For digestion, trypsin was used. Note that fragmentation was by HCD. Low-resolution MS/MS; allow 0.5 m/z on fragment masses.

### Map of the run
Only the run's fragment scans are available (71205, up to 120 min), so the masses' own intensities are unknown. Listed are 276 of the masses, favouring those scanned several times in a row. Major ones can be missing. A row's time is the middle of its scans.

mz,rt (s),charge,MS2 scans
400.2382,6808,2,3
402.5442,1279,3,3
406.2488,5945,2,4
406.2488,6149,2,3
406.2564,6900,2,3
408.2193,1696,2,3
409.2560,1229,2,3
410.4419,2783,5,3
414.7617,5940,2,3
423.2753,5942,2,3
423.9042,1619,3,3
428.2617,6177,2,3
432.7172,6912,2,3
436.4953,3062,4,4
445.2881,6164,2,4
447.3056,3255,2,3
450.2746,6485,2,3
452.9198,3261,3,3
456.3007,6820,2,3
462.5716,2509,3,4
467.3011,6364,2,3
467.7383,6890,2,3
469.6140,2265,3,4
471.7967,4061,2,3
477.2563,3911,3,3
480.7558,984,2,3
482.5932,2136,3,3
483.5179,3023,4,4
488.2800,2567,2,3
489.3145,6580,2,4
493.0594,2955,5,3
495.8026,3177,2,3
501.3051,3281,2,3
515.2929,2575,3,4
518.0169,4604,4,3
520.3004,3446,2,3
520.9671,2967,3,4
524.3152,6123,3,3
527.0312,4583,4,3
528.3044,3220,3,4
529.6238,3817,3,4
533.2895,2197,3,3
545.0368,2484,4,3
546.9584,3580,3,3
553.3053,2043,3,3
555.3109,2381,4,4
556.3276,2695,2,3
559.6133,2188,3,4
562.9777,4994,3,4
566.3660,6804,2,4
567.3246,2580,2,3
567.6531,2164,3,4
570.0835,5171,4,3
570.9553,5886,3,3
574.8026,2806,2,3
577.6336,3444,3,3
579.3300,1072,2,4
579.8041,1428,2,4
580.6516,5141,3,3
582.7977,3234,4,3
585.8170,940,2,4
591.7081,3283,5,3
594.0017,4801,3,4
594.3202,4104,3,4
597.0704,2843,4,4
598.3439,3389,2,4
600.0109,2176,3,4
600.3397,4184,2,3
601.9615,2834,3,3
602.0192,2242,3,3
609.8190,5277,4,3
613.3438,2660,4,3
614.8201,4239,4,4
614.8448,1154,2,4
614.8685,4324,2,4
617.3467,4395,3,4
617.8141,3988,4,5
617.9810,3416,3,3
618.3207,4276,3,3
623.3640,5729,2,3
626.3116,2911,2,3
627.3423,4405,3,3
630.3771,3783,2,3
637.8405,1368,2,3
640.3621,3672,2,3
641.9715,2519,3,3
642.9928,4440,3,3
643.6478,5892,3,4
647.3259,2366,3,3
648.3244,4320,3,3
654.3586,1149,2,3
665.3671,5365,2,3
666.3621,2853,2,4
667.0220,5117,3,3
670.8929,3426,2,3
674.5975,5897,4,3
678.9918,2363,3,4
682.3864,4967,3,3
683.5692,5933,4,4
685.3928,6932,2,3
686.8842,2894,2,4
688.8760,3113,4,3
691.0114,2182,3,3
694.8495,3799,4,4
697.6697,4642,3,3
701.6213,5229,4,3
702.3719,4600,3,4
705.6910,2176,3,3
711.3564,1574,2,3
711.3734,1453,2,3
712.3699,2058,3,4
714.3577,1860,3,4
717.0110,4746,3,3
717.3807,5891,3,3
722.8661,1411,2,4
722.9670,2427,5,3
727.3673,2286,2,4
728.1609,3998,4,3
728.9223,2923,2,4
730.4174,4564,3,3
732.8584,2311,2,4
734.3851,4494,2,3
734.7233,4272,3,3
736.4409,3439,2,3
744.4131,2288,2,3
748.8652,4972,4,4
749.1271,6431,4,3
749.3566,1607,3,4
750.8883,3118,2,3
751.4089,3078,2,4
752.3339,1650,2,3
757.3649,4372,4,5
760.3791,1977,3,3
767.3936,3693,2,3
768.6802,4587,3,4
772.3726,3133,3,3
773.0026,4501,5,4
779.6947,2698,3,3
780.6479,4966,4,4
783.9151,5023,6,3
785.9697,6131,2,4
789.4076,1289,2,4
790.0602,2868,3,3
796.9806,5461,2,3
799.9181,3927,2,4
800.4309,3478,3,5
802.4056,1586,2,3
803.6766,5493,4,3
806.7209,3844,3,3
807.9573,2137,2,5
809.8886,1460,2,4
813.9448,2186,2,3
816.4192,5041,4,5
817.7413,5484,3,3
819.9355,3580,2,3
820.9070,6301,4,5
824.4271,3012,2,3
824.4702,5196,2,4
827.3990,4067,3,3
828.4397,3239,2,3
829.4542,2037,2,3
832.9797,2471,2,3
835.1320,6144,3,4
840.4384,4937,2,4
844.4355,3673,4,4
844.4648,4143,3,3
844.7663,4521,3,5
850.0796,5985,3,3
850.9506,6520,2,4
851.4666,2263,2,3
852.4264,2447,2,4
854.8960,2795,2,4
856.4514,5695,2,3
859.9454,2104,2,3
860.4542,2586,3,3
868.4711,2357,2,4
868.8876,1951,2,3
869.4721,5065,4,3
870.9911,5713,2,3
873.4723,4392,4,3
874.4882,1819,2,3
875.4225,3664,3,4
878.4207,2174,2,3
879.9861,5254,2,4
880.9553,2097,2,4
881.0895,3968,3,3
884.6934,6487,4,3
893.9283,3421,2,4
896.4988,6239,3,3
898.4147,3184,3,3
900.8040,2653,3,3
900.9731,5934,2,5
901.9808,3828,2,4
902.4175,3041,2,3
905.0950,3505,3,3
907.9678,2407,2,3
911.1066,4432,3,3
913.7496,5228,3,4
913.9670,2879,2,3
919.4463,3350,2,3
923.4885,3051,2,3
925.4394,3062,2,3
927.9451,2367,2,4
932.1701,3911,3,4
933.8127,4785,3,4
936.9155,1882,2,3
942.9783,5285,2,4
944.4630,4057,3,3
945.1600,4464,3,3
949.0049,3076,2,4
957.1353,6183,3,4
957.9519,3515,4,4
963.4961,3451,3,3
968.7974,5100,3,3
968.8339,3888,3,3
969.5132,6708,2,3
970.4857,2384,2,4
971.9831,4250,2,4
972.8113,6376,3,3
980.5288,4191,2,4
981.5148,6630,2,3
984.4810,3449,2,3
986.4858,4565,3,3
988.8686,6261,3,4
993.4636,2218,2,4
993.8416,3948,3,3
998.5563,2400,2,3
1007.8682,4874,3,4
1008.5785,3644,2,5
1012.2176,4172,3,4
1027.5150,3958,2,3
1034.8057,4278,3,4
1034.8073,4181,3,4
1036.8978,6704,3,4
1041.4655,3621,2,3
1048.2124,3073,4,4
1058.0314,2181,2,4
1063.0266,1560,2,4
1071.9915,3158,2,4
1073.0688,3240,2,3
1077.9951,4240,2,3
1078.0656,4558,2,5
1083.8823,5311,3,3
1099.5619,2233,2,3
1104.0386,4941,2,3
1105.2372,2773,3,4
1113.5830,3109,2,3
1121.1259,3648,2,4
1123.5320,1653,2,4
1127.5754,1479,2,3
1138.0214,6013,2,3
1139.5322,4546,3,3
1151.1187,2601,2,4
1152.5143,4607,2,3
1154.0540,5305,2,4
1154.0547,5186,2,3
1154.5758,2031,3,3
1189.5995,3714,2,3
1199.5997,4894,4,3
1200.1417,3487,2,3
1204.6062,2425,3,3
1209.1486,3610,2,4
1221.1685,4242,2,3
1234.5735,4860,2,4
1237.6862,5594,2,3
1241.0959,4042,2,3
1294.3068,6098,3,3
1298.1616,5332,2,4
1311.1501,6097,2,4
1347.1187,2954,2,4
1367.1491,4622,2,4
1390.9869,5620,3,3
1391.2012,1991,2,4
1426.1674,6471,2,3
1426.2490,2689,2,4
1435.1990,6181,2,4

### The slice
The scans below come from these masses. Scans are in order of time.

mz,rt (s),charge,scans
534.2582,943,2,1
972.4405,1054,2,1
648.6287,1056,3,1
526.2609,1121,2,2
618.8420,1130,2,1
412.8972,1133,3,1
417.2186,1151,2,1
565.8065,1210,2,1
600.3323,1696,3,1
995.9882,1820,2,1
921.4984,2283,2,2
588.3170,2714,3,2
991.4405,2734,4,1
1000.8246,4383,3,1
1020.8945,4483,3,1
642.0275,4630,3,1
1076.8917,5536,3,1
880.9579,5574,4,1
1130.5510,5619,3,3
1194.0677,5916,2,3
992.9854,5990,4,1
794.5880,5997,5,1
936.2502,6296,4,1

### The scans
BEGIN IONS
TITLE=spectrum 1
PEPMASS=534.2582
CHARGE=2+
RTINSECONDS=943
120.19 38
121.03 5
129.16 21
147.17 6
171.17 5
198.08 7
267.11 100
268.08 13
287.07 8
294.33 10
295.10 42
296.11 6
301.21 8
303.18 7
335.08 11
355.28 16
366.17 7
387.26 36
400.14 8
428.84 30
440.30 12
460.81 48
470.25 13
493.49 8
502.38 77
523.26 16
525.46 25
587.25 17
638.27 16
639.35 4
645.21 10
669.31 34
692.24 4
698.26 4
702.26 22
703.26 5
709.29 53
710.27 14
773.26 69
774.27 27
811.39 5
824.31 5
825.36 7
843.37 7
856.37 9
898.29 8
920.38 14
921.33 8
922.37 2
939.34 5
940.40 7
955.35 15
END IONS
Proposed peptide: FFADM(+15.99)HRK (prob. 99%)
Fragment matches: [(147.17, "y1"), (267.11, "a2"), (294.33, "y4^2+"), (295.10, "b2"), (303.18, "y2"), (366.17, "b3"), (387.26, "y6^2+"), (440.30, "y3"), (460.81, "y7^2+"), (525.46, "p-H2O^2+"), (587.25, "y4"), (702.26, "y5"), (703.26, "y5 13C"), (773.26, "y6"), (774.27, "y6 13C"), (920.38, "y7")]

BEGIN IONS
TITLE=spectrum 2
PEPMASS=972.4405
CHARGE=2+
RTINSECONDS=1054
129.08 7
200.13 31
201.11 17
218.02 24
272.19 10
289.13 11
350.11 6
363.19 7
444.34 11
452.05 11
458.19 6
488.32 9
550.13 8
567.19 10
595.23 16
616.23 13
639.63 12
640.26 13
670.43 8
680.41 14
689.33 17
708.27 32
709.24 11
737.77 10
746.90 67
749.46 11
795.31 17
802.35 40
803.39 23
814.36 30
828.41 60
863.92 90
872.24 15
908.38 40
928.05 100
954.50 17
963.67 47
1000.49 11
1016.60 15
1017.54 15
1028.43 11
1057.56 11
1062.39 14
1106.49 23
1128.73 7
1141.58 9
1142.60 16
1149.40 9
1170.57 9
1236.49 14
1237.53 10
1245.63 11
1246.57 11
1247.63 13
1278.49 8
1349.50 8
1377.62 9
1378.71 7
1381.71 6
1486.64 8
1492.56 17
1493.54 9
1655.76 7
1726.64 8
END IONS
Proposed peptide: KAEEHISSSHGDVDYAQA (prob. 99%)
Fragment matches: [(200.13, "b2"), (218.02, "y2"), (289.13, "y3"), (452.05, "y4"), (458.19, "b4"), (488.32, "y9^2+"), (550.13, "y5-NH3"), (567.19, "y5"), (595.23, "b5"), (680.41, "a6 or b13-H2O^2+"), (689.33, "b13^2+"), (708.27, "b6"), (709.24, "b6 13C"), (746.90, "b14^2+"), (795.31, "b7"), (828.41, "b15^2+"), (863.92, "b16^2+ or y16-H2O^2+"), (908.38, "y17^2+"), (928.05, "b17^2+"), (963.67, "p-H2O^2+"), (1062.39, "y10"), (1106.49, "b10"), (1149.40, "y11"), (1236.49, "y12"), (1237.53, "y12 13C"), (1278.49, "b12"), (1349.50, "y13"), (1377.62, "b13"), (1378.71, "b13 13C"), (1486.64, "y14"), (1492.56, "b14"), (1493.54, "b14 13C"), (1655.76, "b15")]

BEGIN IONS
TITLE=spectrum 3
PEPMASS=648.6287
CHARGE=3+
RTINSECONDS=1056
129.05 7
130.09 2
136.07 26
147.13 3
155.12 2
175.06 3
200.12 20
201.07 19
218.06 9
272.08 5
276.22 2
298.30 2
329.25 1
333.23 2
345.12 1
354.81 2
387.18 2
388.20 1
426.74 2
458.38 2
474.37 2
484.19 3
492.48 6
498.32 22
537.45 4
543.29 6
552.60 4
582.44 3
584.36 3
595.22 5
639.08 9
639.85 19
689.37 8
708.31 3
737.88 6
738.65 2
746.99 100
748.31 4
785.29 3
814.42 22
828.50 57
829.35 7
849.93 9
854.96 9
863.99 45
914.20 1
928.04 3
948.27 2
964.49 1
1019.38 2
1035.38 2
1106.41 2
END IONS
Same neutral mass as scan 2, in a different charge state and at about the same time. Recurring here: that scan's b2, b5, b6, b13^2+, b14^2+, b15^2+, b17^2+ and y2.
Proposed peptide: KAEEHISSSHGDVDYAQA (prob. 99%)
Fragment matches: [(136.07, "imm. Y"), (200.12, "b2"), (218.06, "y2"), (272.08, "y3-NH3"), (354.81, "b6^2+"), (498.32, "b14^3+"), (595.22, "b5"), (639.85, "b12^2+"), (689.37, "b13^2+"), (708.31, "b6"), (737.88, "b14-H2O^2+"), (746.99, "b14^2+"), (828.50, "b15^2+"), (854.96, "b16-H2O^2+"), (863.99, "b16^2+"), (928.04, "b17^2+")]

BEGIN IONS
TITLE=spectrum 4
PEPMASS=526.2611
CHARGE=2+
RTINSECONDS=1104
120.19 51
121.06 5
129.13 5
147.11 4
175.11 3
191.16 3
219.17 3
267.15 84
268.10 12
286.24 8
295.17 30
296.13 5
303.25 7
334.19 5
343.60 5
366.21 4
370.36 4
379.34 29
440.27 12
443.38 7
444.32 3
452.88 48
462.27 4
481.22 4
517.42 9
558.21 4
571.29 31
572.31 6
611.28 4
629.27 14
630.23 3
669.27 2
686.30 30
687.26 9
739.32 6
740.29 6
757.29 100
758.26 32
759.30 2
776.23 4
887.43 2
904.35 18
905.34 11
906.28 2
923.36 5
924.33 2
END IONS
Relative to scan 1, this peptide measures about 15.99 Da lighter. The peaks in common include scan 1's b2, b3, y1, y2 and y3. Moved by the same mass, divided by the ion's charge: scan 1's y4 to 571.29, y5 to 686.30, y6 to 757.29, y6^2+ to 379.34, y7 to 904.35.
Proposed peptide: FFADMHRK (prob. 99%)
Fragment matches: [(129.13, "y1-H2O"), (147.11, "y1"), (267.15, "a2"), (295.17, "b2"), (303.25, "y2"), (343.60, "y5^2+"), (366.21, "b3"), (379.34, "y6^2+"), (440.27, "y3"), (452.88, "y7^2+"), (481.22, "b4"), (517.42, "p-H2O^2+"), (571.29, "y4"), (572.31, "y4 13C"), (669.27, "y5-NH3"), (686.30, "y5"), (687.26, "y5 13C"), (739.32, "y6-H2O"), (740.29, "y6-NH3"), (757.29, "y6"), (758.26, "y6 13C"), (904.35, "y7")]

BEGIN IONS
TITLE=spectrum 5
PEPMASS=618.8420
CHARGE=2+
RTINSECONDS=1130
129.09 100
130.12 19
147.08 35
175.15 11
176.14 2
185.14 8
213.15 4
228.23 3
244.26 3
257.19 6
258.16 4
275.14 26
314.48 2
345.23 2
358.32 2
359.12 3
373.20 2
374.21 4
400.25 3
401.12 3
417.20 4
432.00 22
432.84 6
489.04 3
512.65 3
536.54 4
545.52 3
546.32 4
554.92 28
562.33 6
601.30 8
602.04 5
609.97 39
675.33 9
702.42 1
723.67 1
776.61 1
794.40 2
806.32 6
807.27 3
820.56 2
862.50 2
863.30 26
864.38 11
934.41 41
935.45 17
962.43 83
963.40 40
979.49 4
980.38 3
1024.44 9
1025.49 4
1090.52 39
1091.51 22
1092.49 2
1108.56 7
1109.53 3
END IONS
Proposed peptide: FLREEMGVKK (prob. 99%)
Fragment matches: [(129.09, "y1-H2O"), (147.08, "y1"), (257.19, "y2-H2O"), (275.14, "y2"), (374.21, "y3"), (400.25, "b3-NH3"), (417.20, "b3"), (546.32, "b4"), (562.33, "y5"), (609.97, "p-H2O^2+"), (675.33, "b5"), (806.32, "b6"), (807.27, "b6 13C"), (863.30, "b7"), (864.38, "b7 13C"), (934.41, "a8"), (962.43, "b8"), (963.40, "b8 13C"), (1090.52, "b9"), (1091.51, "b9 13C")]

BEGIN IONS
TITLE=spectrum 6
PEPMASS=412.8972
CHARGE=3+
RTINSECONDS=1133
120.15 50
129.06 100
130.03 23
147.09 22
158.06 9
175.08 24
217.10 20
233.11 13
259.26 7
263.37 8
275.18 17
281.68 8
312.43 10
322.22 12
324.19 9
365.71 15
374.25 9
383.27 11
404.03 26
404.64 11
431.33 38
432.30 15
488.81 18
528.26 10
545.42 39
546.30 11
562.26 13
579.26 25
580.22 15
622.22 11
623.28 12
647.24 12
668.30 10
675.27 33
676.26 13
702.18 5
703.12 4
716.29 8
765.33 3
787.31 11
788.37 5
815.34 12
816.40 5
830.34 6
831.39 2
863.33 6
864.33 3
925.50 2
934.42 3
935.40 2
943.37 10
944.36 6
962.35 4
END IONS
Same neutral mass as scan 5, at another charge and at about the same time. The peaks in common include scan 5's b5, b7, b8, y1, y2, y3 and y5.
Proposed peptide: FLREEMGVKK (prob. 99%)
Fragment matches: [(120.15, "imm. F"), (129.06, "y1-H2O"), (147.09, "y1"), (233.11, "a2"), (275.18, "y2"), (281.68, "y5^2+"), (374.25, "y3"), (404.03, "b6^2+"), (431.33, "y4"), (488.81, "y8^2+"), (528.26, "b4-H2O"), (545.42, "y9^2+"), (562.26, "y5"), (675.27, "b5"), (676.26, "b5 13C"), (863.33, "b7"), (864.33, "b7 13C"), (962.35, "b8")]

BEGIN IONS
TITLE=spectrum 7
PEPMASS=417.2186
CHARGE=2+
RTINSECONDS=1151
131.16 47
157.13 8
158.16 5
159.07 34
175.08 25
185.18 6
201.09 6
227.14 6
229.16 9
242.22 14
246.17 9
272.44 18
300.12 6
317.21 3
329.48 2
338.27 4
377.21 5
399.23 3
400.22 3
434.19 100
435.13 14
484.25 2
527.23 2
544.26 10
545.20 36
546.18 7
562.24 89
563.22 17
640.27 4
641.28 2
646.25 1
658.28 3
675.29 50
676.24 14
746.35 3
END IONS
Proposed peptide: SALQGMAR (prob. 99%)
Fragment matches: [(131.16, "a2"), (157.13, "y1-H2O"), (159.07, "b2"), (175.08, "y1"), (229.16, "y2-NH3"), (246.17, "y2"), (338.27, "y6^2+"), (377.21, "y3"), (400.22, "b4"), (434.19, "y4"), (435.13, "y4 13C"), (544.26, "y5-H2O"), (545.20, "y5-NH3"), (546.18, "y5-NH3 13C"), (562.24, "y5"), (563.22, "y5 13C"), (658.28, "y6-NH3"), (675.29, "y6"), (676.24, "y6 13C"), (746.35, "y7")]

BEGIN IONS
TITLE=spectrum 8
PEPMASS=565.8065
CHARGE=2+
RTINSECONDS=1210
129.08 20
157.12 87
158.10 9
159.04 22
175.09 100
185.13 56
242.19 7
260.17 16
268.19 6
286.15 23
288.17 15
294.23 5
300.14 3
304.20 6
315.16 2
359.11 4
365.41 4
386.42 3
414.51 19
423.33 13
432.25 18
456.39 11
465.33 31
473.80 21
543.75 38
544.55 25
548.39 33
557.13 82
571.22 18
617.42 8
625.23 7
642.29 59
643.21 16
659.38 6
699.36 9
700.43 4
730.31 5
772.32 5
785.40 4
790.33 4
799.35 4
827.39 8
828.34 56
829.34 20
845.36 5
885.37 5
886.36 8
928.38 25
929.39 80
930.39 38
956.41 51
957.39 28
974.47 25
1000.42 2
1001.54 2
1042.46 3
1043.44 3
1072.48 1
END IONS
Proposed peptide: ALTWARQER (prob. 99%)
Fragment matches: [(157.12, "a2 or y1-H2O"), (159.04, "imm. W"), (175.09, "y1"), (185.13, "b2"), (268.19, "b3-H2O"), (286.15, "b3"), (304.20, "y2"), (414.51, "b7^2+ or y6-H2O^2+"), (423.33, "y6^2+"), (432.25, "y3"), (473.80, "y7^2+"), (557.13, "p-H2O^2+"), (571.22, "y4-NH3"), (642.29, "y5-NH3"), (643.21, "y5-NH3 13C"), (659.38, "y5"), (699.36, "b6"), (700.43, "b6 13C"), (845.36, "y6"), (956.41, "b8"), (957.39, "b8 13C"), (1042.46, "y8-NH3"), (1043.44, "y8-NH3 13C")]

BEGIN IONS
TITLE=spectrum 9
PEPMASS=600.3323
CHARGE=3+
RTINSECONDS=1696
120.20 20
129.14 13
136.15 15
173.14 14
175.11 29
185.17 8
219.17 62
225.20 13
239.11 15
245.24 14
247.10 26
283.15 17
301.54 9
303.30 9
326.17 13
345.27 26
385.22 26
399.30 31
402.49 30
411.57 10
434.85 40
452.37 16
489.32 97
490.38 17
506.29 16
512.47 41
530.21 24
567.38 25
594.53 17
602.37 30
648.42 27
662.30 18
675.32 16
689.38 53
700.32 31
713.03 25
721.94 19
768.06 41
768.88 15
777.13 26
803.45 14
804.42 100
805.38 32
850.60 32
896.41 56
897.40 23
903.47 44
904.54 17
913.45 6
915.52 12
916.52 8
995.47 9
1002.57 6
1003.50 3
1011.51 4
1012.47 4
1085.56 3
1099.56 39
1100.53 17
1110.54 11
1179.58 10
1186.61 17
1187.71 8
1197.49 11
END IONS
Proposed peptide: VFQTHSPVVDSISVKR (prob. 99%)
Fragment matches: [(175.11, "y1"), (219.17, "a2"), (245.24, "y4^2+"), (247.10, "b2"), (303.30, "y2"), (345.27, "y6^2+"), (385.22, "y3-NH3"), (399.30, "b7^2+"), (452.37, "y8^2+"), (489.32, "y4"), (490.38, "y4 13C"), (567.38, "y15^3+"), (602.37, "y5"), (662.30, "y12^2+"), (689.38, "y6"), (700.32, "b6"), (713.03, "y13^2+"), (768.06, "y14-H2O^2+"), (777.13, "y14^2+"), (804.42, "y7"), (805.38, "y7 13C"), (850.60, "y15^2+"), (896.41, "b8"), (897.40, "b8 13C"), (903.47, "y8"), (904.54, "y8 13C"), (995.47, "b9"), (1002.57, "y9"), (1003.50, "y9 13C"), (1099.56, "y10"), (1100.53, "y10 13C"), (1110.54, "b10"), (1179.58, "b11-H2O"), (1186.61, "y11"), (1187.71, "y11 13C"), (1197.49, "b11")]

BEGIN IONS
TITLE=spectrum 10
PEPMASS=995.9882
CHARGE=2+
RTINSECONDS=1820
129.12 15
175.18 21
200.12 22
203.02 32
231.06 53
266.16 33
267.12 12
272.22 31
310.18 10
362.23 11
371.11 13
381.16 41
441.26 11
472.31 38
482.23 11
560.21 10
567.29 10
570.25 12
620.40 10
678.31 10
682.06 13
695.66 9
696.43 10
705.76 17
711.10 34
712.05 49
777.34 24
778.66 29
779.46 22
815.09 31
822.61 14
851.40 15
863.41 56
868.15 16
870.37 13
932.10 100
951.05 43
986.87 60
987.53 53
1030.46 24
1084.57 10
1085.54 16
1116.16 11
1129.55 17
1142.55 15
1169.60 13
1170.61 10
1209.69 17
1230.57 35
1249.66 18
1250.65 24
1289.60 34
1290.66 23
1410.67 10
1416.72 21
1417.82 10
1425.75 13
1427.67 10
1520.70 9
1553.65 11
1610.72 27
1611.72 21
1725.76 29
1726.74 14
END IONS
Proposed peptide: KHN(+0.98)GHWTVELNSDSIPR (prob. 90%)
Fragment matches: [(175.18, "y1"), (266.16, "b2"), (272.22, "y2"), (381.16, "b3"), (472.31, "y4"), (570.25, "y5-NH3"), (777.34, "y13^2+"), (863.41, "y15^2+"), (932.10, "y16^2+"), (986.87, "p-H2O^2+"), (1030.46, "y9"), (1129.55, "y10"), (1230.57, "y11"), (1416.72, "y12"), (1417.82, "y12 13C"), (1553.65, "y13"), (1610.72, "y14"), (1611.72, "y14 13C"), (1725.76, "y15"), (1726.74, "y15 13C")]

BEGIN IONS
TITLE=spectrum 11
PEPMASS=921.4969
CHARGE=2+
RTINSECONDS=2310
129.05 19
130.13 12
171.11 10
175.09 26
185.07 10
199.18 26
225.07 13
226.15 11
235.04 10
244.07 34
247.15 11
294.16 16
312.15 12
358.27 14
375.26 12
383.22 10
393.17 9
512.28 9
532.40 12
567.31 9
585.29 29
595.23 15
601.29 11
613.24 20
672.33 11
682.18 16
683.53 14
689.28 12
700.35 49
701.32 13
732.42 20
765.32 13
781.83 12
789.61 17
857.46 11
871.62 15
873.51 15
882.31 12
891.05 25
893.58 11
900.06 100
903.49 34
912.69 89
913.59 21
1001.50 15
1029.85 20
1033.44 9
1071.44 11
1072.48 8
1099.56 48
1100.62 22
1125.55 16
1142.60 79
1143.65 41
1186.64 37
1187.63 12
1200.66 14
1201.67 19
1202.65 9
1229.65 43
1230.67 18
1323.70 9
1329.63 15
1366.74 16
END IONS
Compared with scan 9, the neutral mass is about 43.00 Da heavier. The peaks in common include scan 9's b2, b6 and y1. Shifted by that mass: scan 9's y4 to 532.40, y6 to 732.42, y10 to 1142.60, y11 to 1229.65.
Proposed peptide: VFQTHSPVVDSISVK(+43.01)R (prob. 75%)
Fragment matches: [(175.09, "y1"), (247.15, "b2"), (375.26, "b3"), (532.40, "y4"), (585.29, "a5"), (595.23, "b5-H2O"), (613.24, "b5"), (672.33, "a6"), (700.35, "b6"), (701.32, "b6 13C"), (732.42, "y6"), (912.69, "p-H2O^2+"), (1142.60, "y10"), (1143.65, "y10 13C"), (1229.65, "y11"), (1230.67, "y11 13C"), (1366.74, "y12")]

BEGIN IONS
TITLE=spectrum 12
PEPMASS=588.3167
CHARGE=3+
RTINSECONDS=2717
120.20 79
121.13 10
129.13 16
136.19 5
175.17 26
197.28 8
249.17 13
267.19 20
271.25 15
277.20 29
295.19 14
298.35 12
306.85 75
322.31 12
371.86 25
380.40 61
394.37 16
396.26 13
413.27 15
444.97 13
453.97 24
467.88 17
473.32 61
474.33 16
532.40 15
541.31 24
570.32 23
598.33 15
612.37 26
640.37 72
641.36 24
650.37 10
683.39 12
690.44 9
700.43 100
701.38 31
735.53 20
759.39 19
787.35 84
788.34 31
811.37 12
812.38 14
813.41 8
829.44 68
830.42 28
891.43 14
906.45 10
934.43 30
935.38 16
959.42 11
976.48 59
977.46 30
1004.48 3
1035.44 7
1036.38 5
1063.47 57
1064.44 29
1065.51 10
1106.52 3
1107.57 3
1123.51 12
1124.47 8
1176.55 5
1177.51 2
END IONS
Proposed peptide: AGQRQVFFELNGQLR (prob. 99%)
Fragment matches: [(120.20, "imm. F"), (129.13, "b2"), (175.17, "y1"), (271.25, "b5^2+ or y2-NH3"), (394.37, "b7^2+"), (396.26, "b4-NH3"), (413.27, "b4"), (467.88, "b8^2+"), (473.32, "y4"), (474.33, "y4 13C"), (532.40, "b9^2+"), (541.31, "b5"), (570.32, "y5-NH3"), (640.37, "b6"), (641.36, "b6 13C"), (683.39, "y6-NH3"), (700.43, "y6"), (701.38, "y6 13C"), (787.35, "b7"), (788.34, "b7 13C"), (812.38, "y7-NH3"), (813.41, "y7-NH3 13C"), (829.44, "y7"), (830.42, "y7 13C"), (934.43, "b8"), (935.38, "b8 13C"), (976.48, "y8"), (977.46, "y8 13C"), (1063.47, "b9"), (1064.44, "b9 13C"), (1106.52, "y9-NH3"), (1107.57, "y9-NH3 13C"), (1123.51, "y9"), (1124.47, "y9 13C"), (1176.55, "b10"), (1177.51, "b10 13C")]

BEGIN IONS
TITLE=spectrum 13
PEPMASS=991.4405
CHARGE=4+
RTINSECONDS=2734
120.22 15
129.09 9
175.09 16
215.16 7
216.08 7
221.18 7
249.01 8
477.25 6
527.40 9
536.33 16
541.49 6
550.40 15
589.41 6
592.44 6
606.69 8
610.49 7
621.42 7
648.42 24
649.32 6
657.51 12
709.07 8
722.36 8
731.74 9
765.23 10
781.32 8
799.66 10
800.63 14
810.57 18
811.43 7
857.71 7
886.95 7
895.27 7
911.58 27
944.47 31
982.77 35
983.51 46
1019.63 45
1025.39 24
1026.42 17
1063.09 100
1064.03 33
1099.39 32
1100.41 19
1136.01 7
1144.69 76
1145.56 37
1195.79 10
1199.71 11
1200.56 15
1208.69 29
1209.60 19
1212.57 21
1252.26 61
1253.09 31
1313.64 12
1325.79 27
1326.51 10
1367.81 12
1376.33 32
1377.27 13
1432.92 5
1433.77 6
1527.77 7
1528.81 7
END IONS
Proposed peptide: IQGHSEENGFITFSQYSSESDTTADYTTEKYRDR (prob. 90%)
Fragment matches: [(120.22, "imm. F"), (175.09, "y1"), (550.40, "b10^2+"), (606.69, "b11^2+"), (657.51, "b12^2+"), (781.32, "b7"), (810.57, "y13^2+"), (895.27, "b8"), (911.58, "y15^2+"), (1019.63, "y17^2+"), (1063.09, "y18^2+"), (1099.39, "b10"), (1100.41, "b10 13C"), (1144.69, "y19^2+"), (1199.71, "y20-H2O^2+"), (1208.69, "y20^2+"), (1212.57, "b11"), (1252.26, "y21^2+"), (1313.64, "b12"), (1325.79, "y22^2+"), (1376.33, "y23^2+"), (1432.92, "y24^2+")]

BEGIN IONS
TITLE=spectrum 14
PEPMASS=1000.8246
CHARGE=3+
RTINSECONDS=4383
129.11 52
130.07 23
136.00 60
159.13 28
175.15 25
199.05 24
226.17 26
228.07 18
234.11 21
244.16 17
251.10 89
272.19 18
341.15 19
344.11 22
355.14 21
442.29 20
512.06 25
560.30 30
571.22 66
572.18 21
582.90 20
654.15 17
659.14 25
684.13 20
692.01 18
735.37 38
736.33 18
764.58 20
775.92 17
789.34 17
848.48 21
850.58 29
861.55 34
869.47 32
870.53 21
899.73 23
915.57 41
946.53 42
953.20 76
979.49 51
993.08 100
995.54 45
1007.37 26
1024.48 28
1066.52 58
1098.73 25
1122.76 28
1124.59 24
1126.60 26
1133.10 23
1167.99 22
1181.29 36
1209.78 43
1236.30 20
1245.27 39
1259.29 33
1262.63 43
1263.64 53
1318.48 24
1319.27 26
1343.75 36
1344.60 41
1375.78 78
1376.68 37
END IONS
Proposed peptide: LHNM(+15.99)EDLFGEVMVPTEEVVEIRGGQR (prob. 90%)
Fragment matches: [(175.15, "y1"), (251.10, "b2"), (512.06, "b4"), (735.37, "y13^2+"), (775.92, "y14-H2O^2+"), (850.58, "y15^2+"), (869.47, "b7"), (870.53, "b7 13C"), (993.08, "y18^2+"), (1066.52, "y19^2+"), (1124.59, "y10-H2O"), (1236.30, "y22-H2O^2+"), (1245.27, "y22^2+"), (1318.48, "y23^2+"), (1375.78, "y24^2+")]

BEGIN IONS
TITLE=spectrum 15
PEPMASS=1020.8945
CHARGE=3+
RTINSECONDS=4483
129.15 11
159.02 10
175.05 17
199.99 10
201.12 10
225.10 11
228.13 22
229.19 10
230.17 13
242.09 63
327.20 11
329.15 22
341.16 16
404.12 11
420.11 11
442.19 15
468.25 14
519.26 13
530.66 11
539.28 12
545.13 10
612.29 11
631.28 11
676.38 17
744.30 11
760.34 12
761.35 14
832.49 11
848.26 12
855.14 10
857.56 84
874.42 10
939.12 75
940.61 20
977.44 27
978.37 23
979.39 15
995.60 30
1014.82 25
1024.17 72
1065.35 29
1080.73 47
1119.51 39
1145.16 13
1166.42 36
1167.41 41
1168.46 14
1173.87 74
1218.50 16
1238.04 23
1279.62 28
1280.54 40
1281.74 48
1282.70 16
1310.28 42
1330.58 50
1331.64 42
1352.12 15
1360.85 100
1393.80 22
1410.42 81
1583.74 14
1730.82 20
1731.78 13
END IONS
Proposed peptide: not identified

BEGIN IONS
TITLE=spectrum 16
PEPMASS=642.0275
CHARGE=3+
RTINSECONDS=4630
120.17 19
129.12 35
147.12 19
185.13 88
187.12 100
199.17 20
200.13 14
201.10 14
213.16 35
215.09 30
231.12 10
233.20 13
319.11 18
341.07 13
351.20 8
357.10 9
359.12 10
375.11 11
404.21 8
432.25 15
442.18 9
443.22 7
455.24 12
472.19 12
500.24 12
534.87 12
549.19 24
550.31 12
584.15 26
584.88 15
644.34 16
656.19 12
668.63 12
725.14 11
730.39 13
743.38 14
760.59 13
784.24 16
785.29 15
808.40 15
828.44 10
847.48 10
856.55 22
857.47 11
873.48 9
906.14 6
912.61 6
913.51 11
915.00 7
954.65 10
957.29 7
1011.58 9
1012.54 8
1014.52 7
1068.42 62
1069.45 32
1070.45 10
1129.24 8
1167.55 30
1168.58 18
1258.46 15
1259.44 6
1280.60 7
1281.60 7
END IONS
Proposed peptide: LVGFNLLVGGGLSIEHGNK (prob. 99%)
Fragment matches: [(120.17, "imm. F"), (129.12, "y1-H2O"), (147.12, "y1"), (185.13, "a2"), (213.16, "b2"), (319.11, "y9^3+"), (357.10, "y11^3+"), (455.24, "y4"), (534.87, "y11^2+"), (584.15, "y5"), (644.34, "b6"), (784.24, "y7"), (828.44, "y16^2+ or a8"), (856.55, "b8 or y17^2+"), (906.14, "y18^2+"), (913.51, "b9"), (954.65, "y9"), (1011.58, "y10"), (1068.42, "y11"), (1069.45, "y11 13C"), (1167.55, "y12"), (1168.58, "y12 13C"), (1280.60, "y13")]

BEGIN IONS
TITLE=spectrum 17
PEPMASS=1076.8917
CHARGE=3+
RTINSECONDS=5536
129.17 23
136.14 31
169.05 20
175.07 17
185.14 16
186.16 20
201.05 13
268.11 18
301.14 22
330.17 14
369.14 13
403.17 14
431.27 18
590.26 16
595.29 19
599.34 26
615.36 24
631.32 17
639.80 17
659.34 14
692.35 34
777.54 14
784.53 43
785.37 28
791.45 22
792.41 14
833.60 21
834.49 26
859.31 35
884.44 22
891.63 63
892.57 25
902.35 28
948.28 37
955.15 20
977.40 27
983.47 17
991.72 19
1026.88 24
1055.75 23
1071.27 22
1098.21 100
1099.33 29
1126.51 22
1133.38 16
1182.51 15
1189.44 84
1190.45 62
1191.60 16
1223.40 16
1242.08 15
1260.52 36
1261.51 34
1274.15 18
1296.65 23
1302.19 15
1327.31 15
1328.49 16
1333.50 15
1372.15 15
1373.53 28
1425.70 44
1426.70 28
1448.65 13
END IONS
Proposed peptide: SRILEPGMVLTVEPGLYIAPDADVPEQYR (prob. 90%)
Fragment matches: [(136.14, "imm. Y"), (175.07, "y1"), (595.29, "y4"), (599.34, "b5"), (692.35, "y5"), (791.45, "y6"), (792.41, "y6 13C"), (884.44, "b8"), (902.35, "y16^2+"), (977.40, "y8"), (983.47, "b9"), (1126.51, "b21^2+"), (1189.44, "y10"), (1190.45, "y10 13C"), (1260.52, "y11"), (1261.51, "y11 13C"), (1296.65, "b12"), (1373.53, "y12"), (1425.70, "b13"), (1426.70, "b13 13C")]

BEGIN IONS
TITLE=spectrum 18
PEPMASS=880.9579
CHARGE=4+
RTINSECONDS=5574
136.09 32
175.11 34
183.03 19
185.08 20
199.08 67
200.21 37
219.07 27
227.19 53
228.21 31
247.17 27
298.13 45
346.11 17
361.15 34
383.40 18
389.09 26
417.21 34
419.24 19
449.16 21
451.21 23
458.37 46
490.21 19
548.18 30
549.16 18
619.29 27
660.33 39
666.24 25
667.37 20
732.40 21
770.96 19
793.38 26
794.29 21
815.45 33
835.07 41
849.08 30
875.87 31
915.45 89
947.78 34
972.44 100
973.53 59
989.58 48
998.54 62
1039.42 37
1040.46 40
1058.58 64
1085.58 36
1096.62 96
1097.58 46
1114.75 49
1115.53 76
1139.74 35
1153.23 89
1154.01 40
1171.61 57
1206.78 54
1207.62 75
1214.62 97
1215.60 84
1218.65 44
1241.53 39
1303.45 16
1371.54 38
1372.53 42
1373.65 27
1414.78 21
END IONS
Proposed peptide: VFIEHNDNFRLPAN(+0.98)PETPVIMIGPGTGIAPFR (prob. 15%); alternatively VFIEHN(+0.98)DNFRLPANPETPVIMIGPGTGIAPFR (prob. 10%); alternatively VFIEHNDN(+0.98)FRLPANPETPVIMIGPGTGIAPFR (prob. 10%)
Fragment matches under the best match: [(175.11, "y1"), (219.07, "a2"), (247.17, "b2"), (419.24, "y3"), (458.37, "y9^2+"), (490.21, "y4"), (660.33, "y6"), (666.24, "b17^3+"), (835.07, "b14^2+"), (915.45, "y9"), (947.78, "b16^2+"), (972.44, "y10"), (973.53, "y10 13C"), (998.54, "b17^2+"), (1085.58, "y11"), (1096.62, "b19^2+"), (1153.23, "b20^2+"), (1218.65, "b21^2+"), (1303.45, "b23^2+")]

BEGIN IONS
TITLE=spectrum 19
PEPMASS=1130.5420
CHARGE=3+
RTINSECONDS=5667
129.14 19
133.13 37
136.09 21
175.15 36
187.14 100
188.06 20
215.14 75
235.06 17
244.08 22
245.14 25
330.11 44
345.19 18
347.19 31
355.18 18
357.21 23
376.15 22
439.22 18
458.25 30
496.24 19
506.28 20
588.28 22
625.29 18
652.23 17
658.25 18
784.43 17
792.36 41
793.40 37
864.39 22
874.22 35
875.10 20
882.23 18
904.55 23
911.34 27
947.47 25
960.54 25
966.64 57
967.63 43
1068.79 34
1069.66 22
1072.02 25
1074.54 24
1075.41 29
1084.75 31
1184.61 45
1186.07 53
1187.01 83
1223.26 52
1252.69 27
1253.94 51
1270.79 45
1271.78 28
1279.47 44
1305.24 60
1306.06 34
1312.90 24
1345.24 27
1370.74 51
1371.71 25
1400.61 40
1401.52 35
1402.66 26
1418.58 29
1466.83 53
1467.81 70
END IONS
Proposed peptide: TLDQPFMLYLAYNAPHLPNDNPAPEQYQ(+0.98)K (prob. 35%); alternatively TLDQPFMLYLAYN(+0.98)APHLPNDNPAPEQYQK (prob. 30%); alternatively TLDQPFMLYLAYNAPHLPN(+0.98)DNPAPEQYQK (prob. 5%); alternatively TLDQPFMLYLAYNAPHLPNDN(+0.98)PAPEQYQK (prob. 5%)
Fragment matches under the best match: [(129.14, "y1-H2O"), (136.09, "imm. Y"), (187.14, "a2"), (215.14, "b2"), (330.11, "b3"), (439.22, "y3"), (458.25, "b4"), (864.39, "y7"), (1075.41, "y9"), (1084.75, "y19^2+"), (1279.47, "y22^2+"), (1418.58, "y24^2+"), (1466.83, "y25^2+")]

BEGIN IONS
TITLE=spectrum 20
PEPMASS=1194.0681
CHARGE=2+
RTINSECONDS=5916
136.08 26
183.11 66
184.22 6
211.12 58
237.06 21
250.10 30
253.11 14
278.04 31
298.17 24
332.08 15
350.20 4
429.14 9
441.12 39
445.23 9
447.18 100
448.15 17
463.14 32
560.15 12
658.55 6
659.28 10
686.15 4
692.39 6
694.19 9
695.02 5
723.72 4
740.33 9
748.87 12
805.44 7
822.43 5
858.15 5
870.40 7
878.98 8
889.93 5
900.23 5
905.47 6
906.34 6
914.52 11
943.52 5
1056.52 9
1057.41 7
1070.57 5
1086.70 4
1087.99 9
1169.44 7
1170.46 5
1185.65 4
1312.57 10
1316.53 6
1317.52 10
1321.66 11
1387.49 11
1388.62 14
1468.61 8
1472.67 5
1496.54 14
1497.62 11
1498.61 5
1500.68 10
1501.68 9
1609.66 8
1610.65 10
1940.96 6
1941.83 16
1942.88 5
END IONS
Proposed peptide: NYYPTTDGREDAIIM(+15.99)ALPISM (prob. 99%)
Fragment matches: [(136.08, "imm. Y"), (237.06, "y2"), (250.10, "a2"), (278.04, "b2"), (332.08, "y3-H2O"), (350.20, "y3"), (429.14, "y4-H2O"), (441.12, "b3"), (447.18, "y4"), (448.15, "y4 13C"), (560.15, "y5"), (692.39, "b12^2+"), (740.33, "b6"), (748.87, "b13^2+"), (805.44, "b14^2+"), (878.98, "b15^2+"), (914.52, "b16^2+"), (1169.44, "a10"), (1312.57, "b11"), (1468.61, "a13"), (1496.54, "b13"), (1497.62, "b13 13C"), (1609.66, "b14"), (1610.65, "b14 13C"), (1940.96, "b17")]

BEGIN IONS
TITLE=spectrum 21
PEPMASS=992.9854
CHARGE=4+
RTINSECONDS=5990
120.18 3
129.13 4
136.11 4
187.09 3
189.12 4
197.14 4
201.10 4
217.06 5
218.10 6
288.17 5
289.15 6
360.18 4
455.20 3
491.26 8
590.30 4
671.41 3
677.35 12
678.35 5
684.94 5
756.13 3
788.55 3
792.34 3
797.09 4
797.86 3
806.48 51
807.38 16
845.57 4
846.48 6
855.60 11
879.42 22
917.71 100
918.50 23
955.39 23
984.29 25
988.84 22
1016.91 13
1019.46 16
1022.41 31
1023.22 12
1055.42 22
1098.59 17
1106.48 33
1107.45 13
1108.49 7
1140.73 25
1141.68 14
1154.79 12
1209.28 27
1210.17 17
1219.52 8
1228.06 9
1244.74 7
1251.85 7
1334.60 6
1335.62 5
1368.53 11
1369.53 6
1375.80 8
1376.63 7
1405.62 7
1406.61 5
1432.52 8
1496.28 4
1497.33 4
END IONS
Proposed peptide: SEALAYREADFDILEWRVDHFADLSNVESVMAAAK (prob. 99%)
Fragment matches: [(120.18, "imm. F"), (129.13, "y1-H2O"), (136.11, "imm. Y"), (189.12, "a2"), (217.06, "b2"), (218.10, "y2"), (288.17, "b3"), (289.15, "y3"), (360.18, "y4"), (491.26, "y5"), (590.30, "y6"), (677.35, "y7"), (678.35, "y7 13C"), (684.94, "b12^2+"), (806.48, "y8 or b20^3+"), (845.57, "y16^2+"), (855.60, "b21^3+"), (879.42, "b22^3+"), (917.71, "b23^3+"), (984.29, "b25^3+"), (988.84, "p-H2O^4+"), (1019.46, "y10"), (1022.41, "b26^3+"), (1055.42, "b27^3+"), (1098.59, "b28^3+"), (1106.48, "y11 or b10"), (1140.73, "b19^2+"), (1209.28, "b20^2+"), (1219.52, "y12"), (1228.06, "y32^3+"), (1244.74, "y22^2+"), (1334.60, "y13"), (1335.62, "y13 13C"), (1368.53, "b12"), (1369.53, "b12 13C"), (1375.80, "b23^2+"), (1405.62, "y14"), (1406.61, "y14 13C")]

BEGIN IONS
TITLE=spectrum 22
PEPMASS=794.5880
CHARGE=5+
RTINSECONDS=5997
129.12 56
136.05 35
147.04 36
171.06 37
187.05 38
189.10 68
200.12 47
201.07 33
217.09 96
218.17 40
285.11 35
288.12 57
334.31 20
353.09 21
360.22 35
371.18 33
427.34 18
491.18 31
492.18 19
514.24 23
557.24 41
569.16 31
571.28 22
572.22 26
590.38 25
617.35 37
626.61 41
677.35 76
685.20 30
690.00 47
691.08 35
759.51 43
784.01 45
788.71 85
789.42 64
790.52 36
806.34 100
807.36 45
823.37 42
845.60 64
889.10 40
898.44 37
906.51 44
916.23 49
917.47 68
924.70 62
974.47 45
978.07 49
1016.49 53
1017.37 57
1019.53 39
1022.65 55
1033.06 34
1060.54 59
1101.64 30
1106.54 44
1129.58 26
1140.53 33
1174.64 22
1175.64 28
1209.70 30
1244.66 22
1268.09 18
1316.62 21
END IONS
The same neutral mass as scan 21, at another charge and at about the same time. Shared peaks include that scan's y2, y4, y5, y6, y7, y10, y16^2+ and y22^2+.
Proposed peptide: SEALAYREADFDILEWRVDHFADLSNVESVMAAAK (prob. 99%)
Fragment matches: [(129.12, "y1-H2O"), (136.05, "imm. Y"), (147.04, "y1"), (189.10, "a2"), (200.12, "y2-H2O"), (217.09, "b2"), (218.17, "y2"), (288.12, "b3"), (360.22, "y4"), (491.18, "y5"), (572.22, "y6-H2O"), (590.38, "y6"), (677.35, "y7"), (685.20, "b12^2+"), (806.34, "y8"), (807.36, "y8 13C"), (845.60, "y16^2+"), (1017.37, "y27^3+"), (1019.53, "y10"), (1106.54, "y11 or b10"), (1140.53, "b19^2+"), (1244.66, "y22^2+"), (1316.62, "y13-H2O")]

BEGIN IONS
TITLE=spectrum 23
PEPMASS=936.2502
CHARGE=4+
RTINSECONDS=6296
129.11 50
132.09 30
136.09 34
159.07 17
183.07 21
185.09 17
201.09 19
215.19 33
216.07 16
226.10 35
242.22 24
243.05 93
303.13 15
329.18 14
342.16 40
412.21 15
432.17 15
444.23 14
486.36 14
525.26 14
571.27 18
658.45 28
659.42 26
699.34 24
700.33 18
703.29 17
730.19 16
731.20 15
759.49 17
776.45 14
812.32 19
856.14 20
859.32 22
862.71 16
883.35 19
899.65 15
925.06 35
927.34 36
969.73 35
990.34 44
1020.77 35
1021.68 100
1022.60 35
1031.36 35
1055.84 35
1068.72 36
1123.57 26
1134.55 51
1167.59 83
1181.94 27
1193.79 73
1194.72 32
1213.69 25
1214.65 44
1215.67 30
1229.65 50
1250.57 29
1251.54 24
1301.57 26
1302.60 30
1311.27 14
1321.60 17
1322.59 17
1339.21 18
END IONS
Proposed peptide: NQVEQAGFAVLKAPDIPSILVETAFISNVEEERK (prob. 90%)
Fragment matches: [(129.11, "y1-H2O"), (215.19, "a2"), (243.05, "b2"), (303.13, "y2"), (342.16, "b3"), (432.17, "y3"), (571.27, "a5"), (699.34, "a7"), (776.45, "y13^2+"), (862.71, "y23^3+"), (927.34, "b9-H2O or y25-H2O^3+"), (990.34, "y8 or b19^2+"), (1031.36, "y18^2+"), (1134.55, "y31^3+"), (1167.59, "y32^3+"), (1193.79, "y21^2+"), (1229.65, "y22^2+"), (1250.57, "y10"), (1251.54, "y10 13C"), (1311.27, "b25-H2O^2+"), (1321.60, "y11"), (1322.59, "y11 13C")]

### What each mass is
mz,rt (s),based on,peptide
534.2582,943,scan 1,FFADM(+15.99)HRK
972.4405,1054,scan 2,KAEEHISSSHGDVDYAQA
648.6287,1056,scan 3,KAEEHISSSHGDVDYAQA
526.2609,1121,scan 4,FFADMHRK
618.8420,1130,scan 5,FLREEMGVKK
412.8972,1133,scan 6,FLREEMGVKK
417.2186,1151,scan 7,SALQGMAR
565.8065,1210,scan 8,ALTWARQER
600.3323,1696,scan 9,VFQTHSPVVDSISVKR
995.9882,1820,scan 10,KHN(+0.98)GHWTVELNSDSIPR
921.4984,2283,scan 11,VFQTHSPVVDSISVK(+43.01)R (uncertain)
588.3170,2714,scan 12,AGQRQVFFELNGQLR
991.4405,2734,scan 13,IQGHSEENGFITFSQYSSESDTTADYTTEKYRDR
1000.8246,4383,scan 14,LHNM(+15.99)EDLFGEVMVPTEEVVEIRGGQR
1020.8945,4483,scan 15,not assigned
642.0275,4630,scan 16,LVGFNLLVGGGLSIEHGNK
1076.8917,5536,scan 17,SRILEPGMVLTVEPGLYIAPDADVPEQYR
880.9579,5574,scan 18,VFIEHNDNFRLPAN(+0.98)PETPVIMIGPGTGIAPFR (only a guess)
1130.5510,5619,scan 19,TLDQPFMLYLAYNAPHLPNDNPAPEQYQ(+0.98)K (only a guess)
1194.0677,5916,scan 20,NYYPTTDGREDAIIM(+15.99)ALPISM
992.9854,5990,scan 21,SEALAYREADFDILEWRVDHFADLSNVESVMAAAK
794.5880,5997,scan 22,SEALAYREADFDILEWRVDHFADLSNVESVMAAAK
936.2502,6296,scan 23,NQVEQAGFAVLKAPDIPSILVETAFISNVEEERK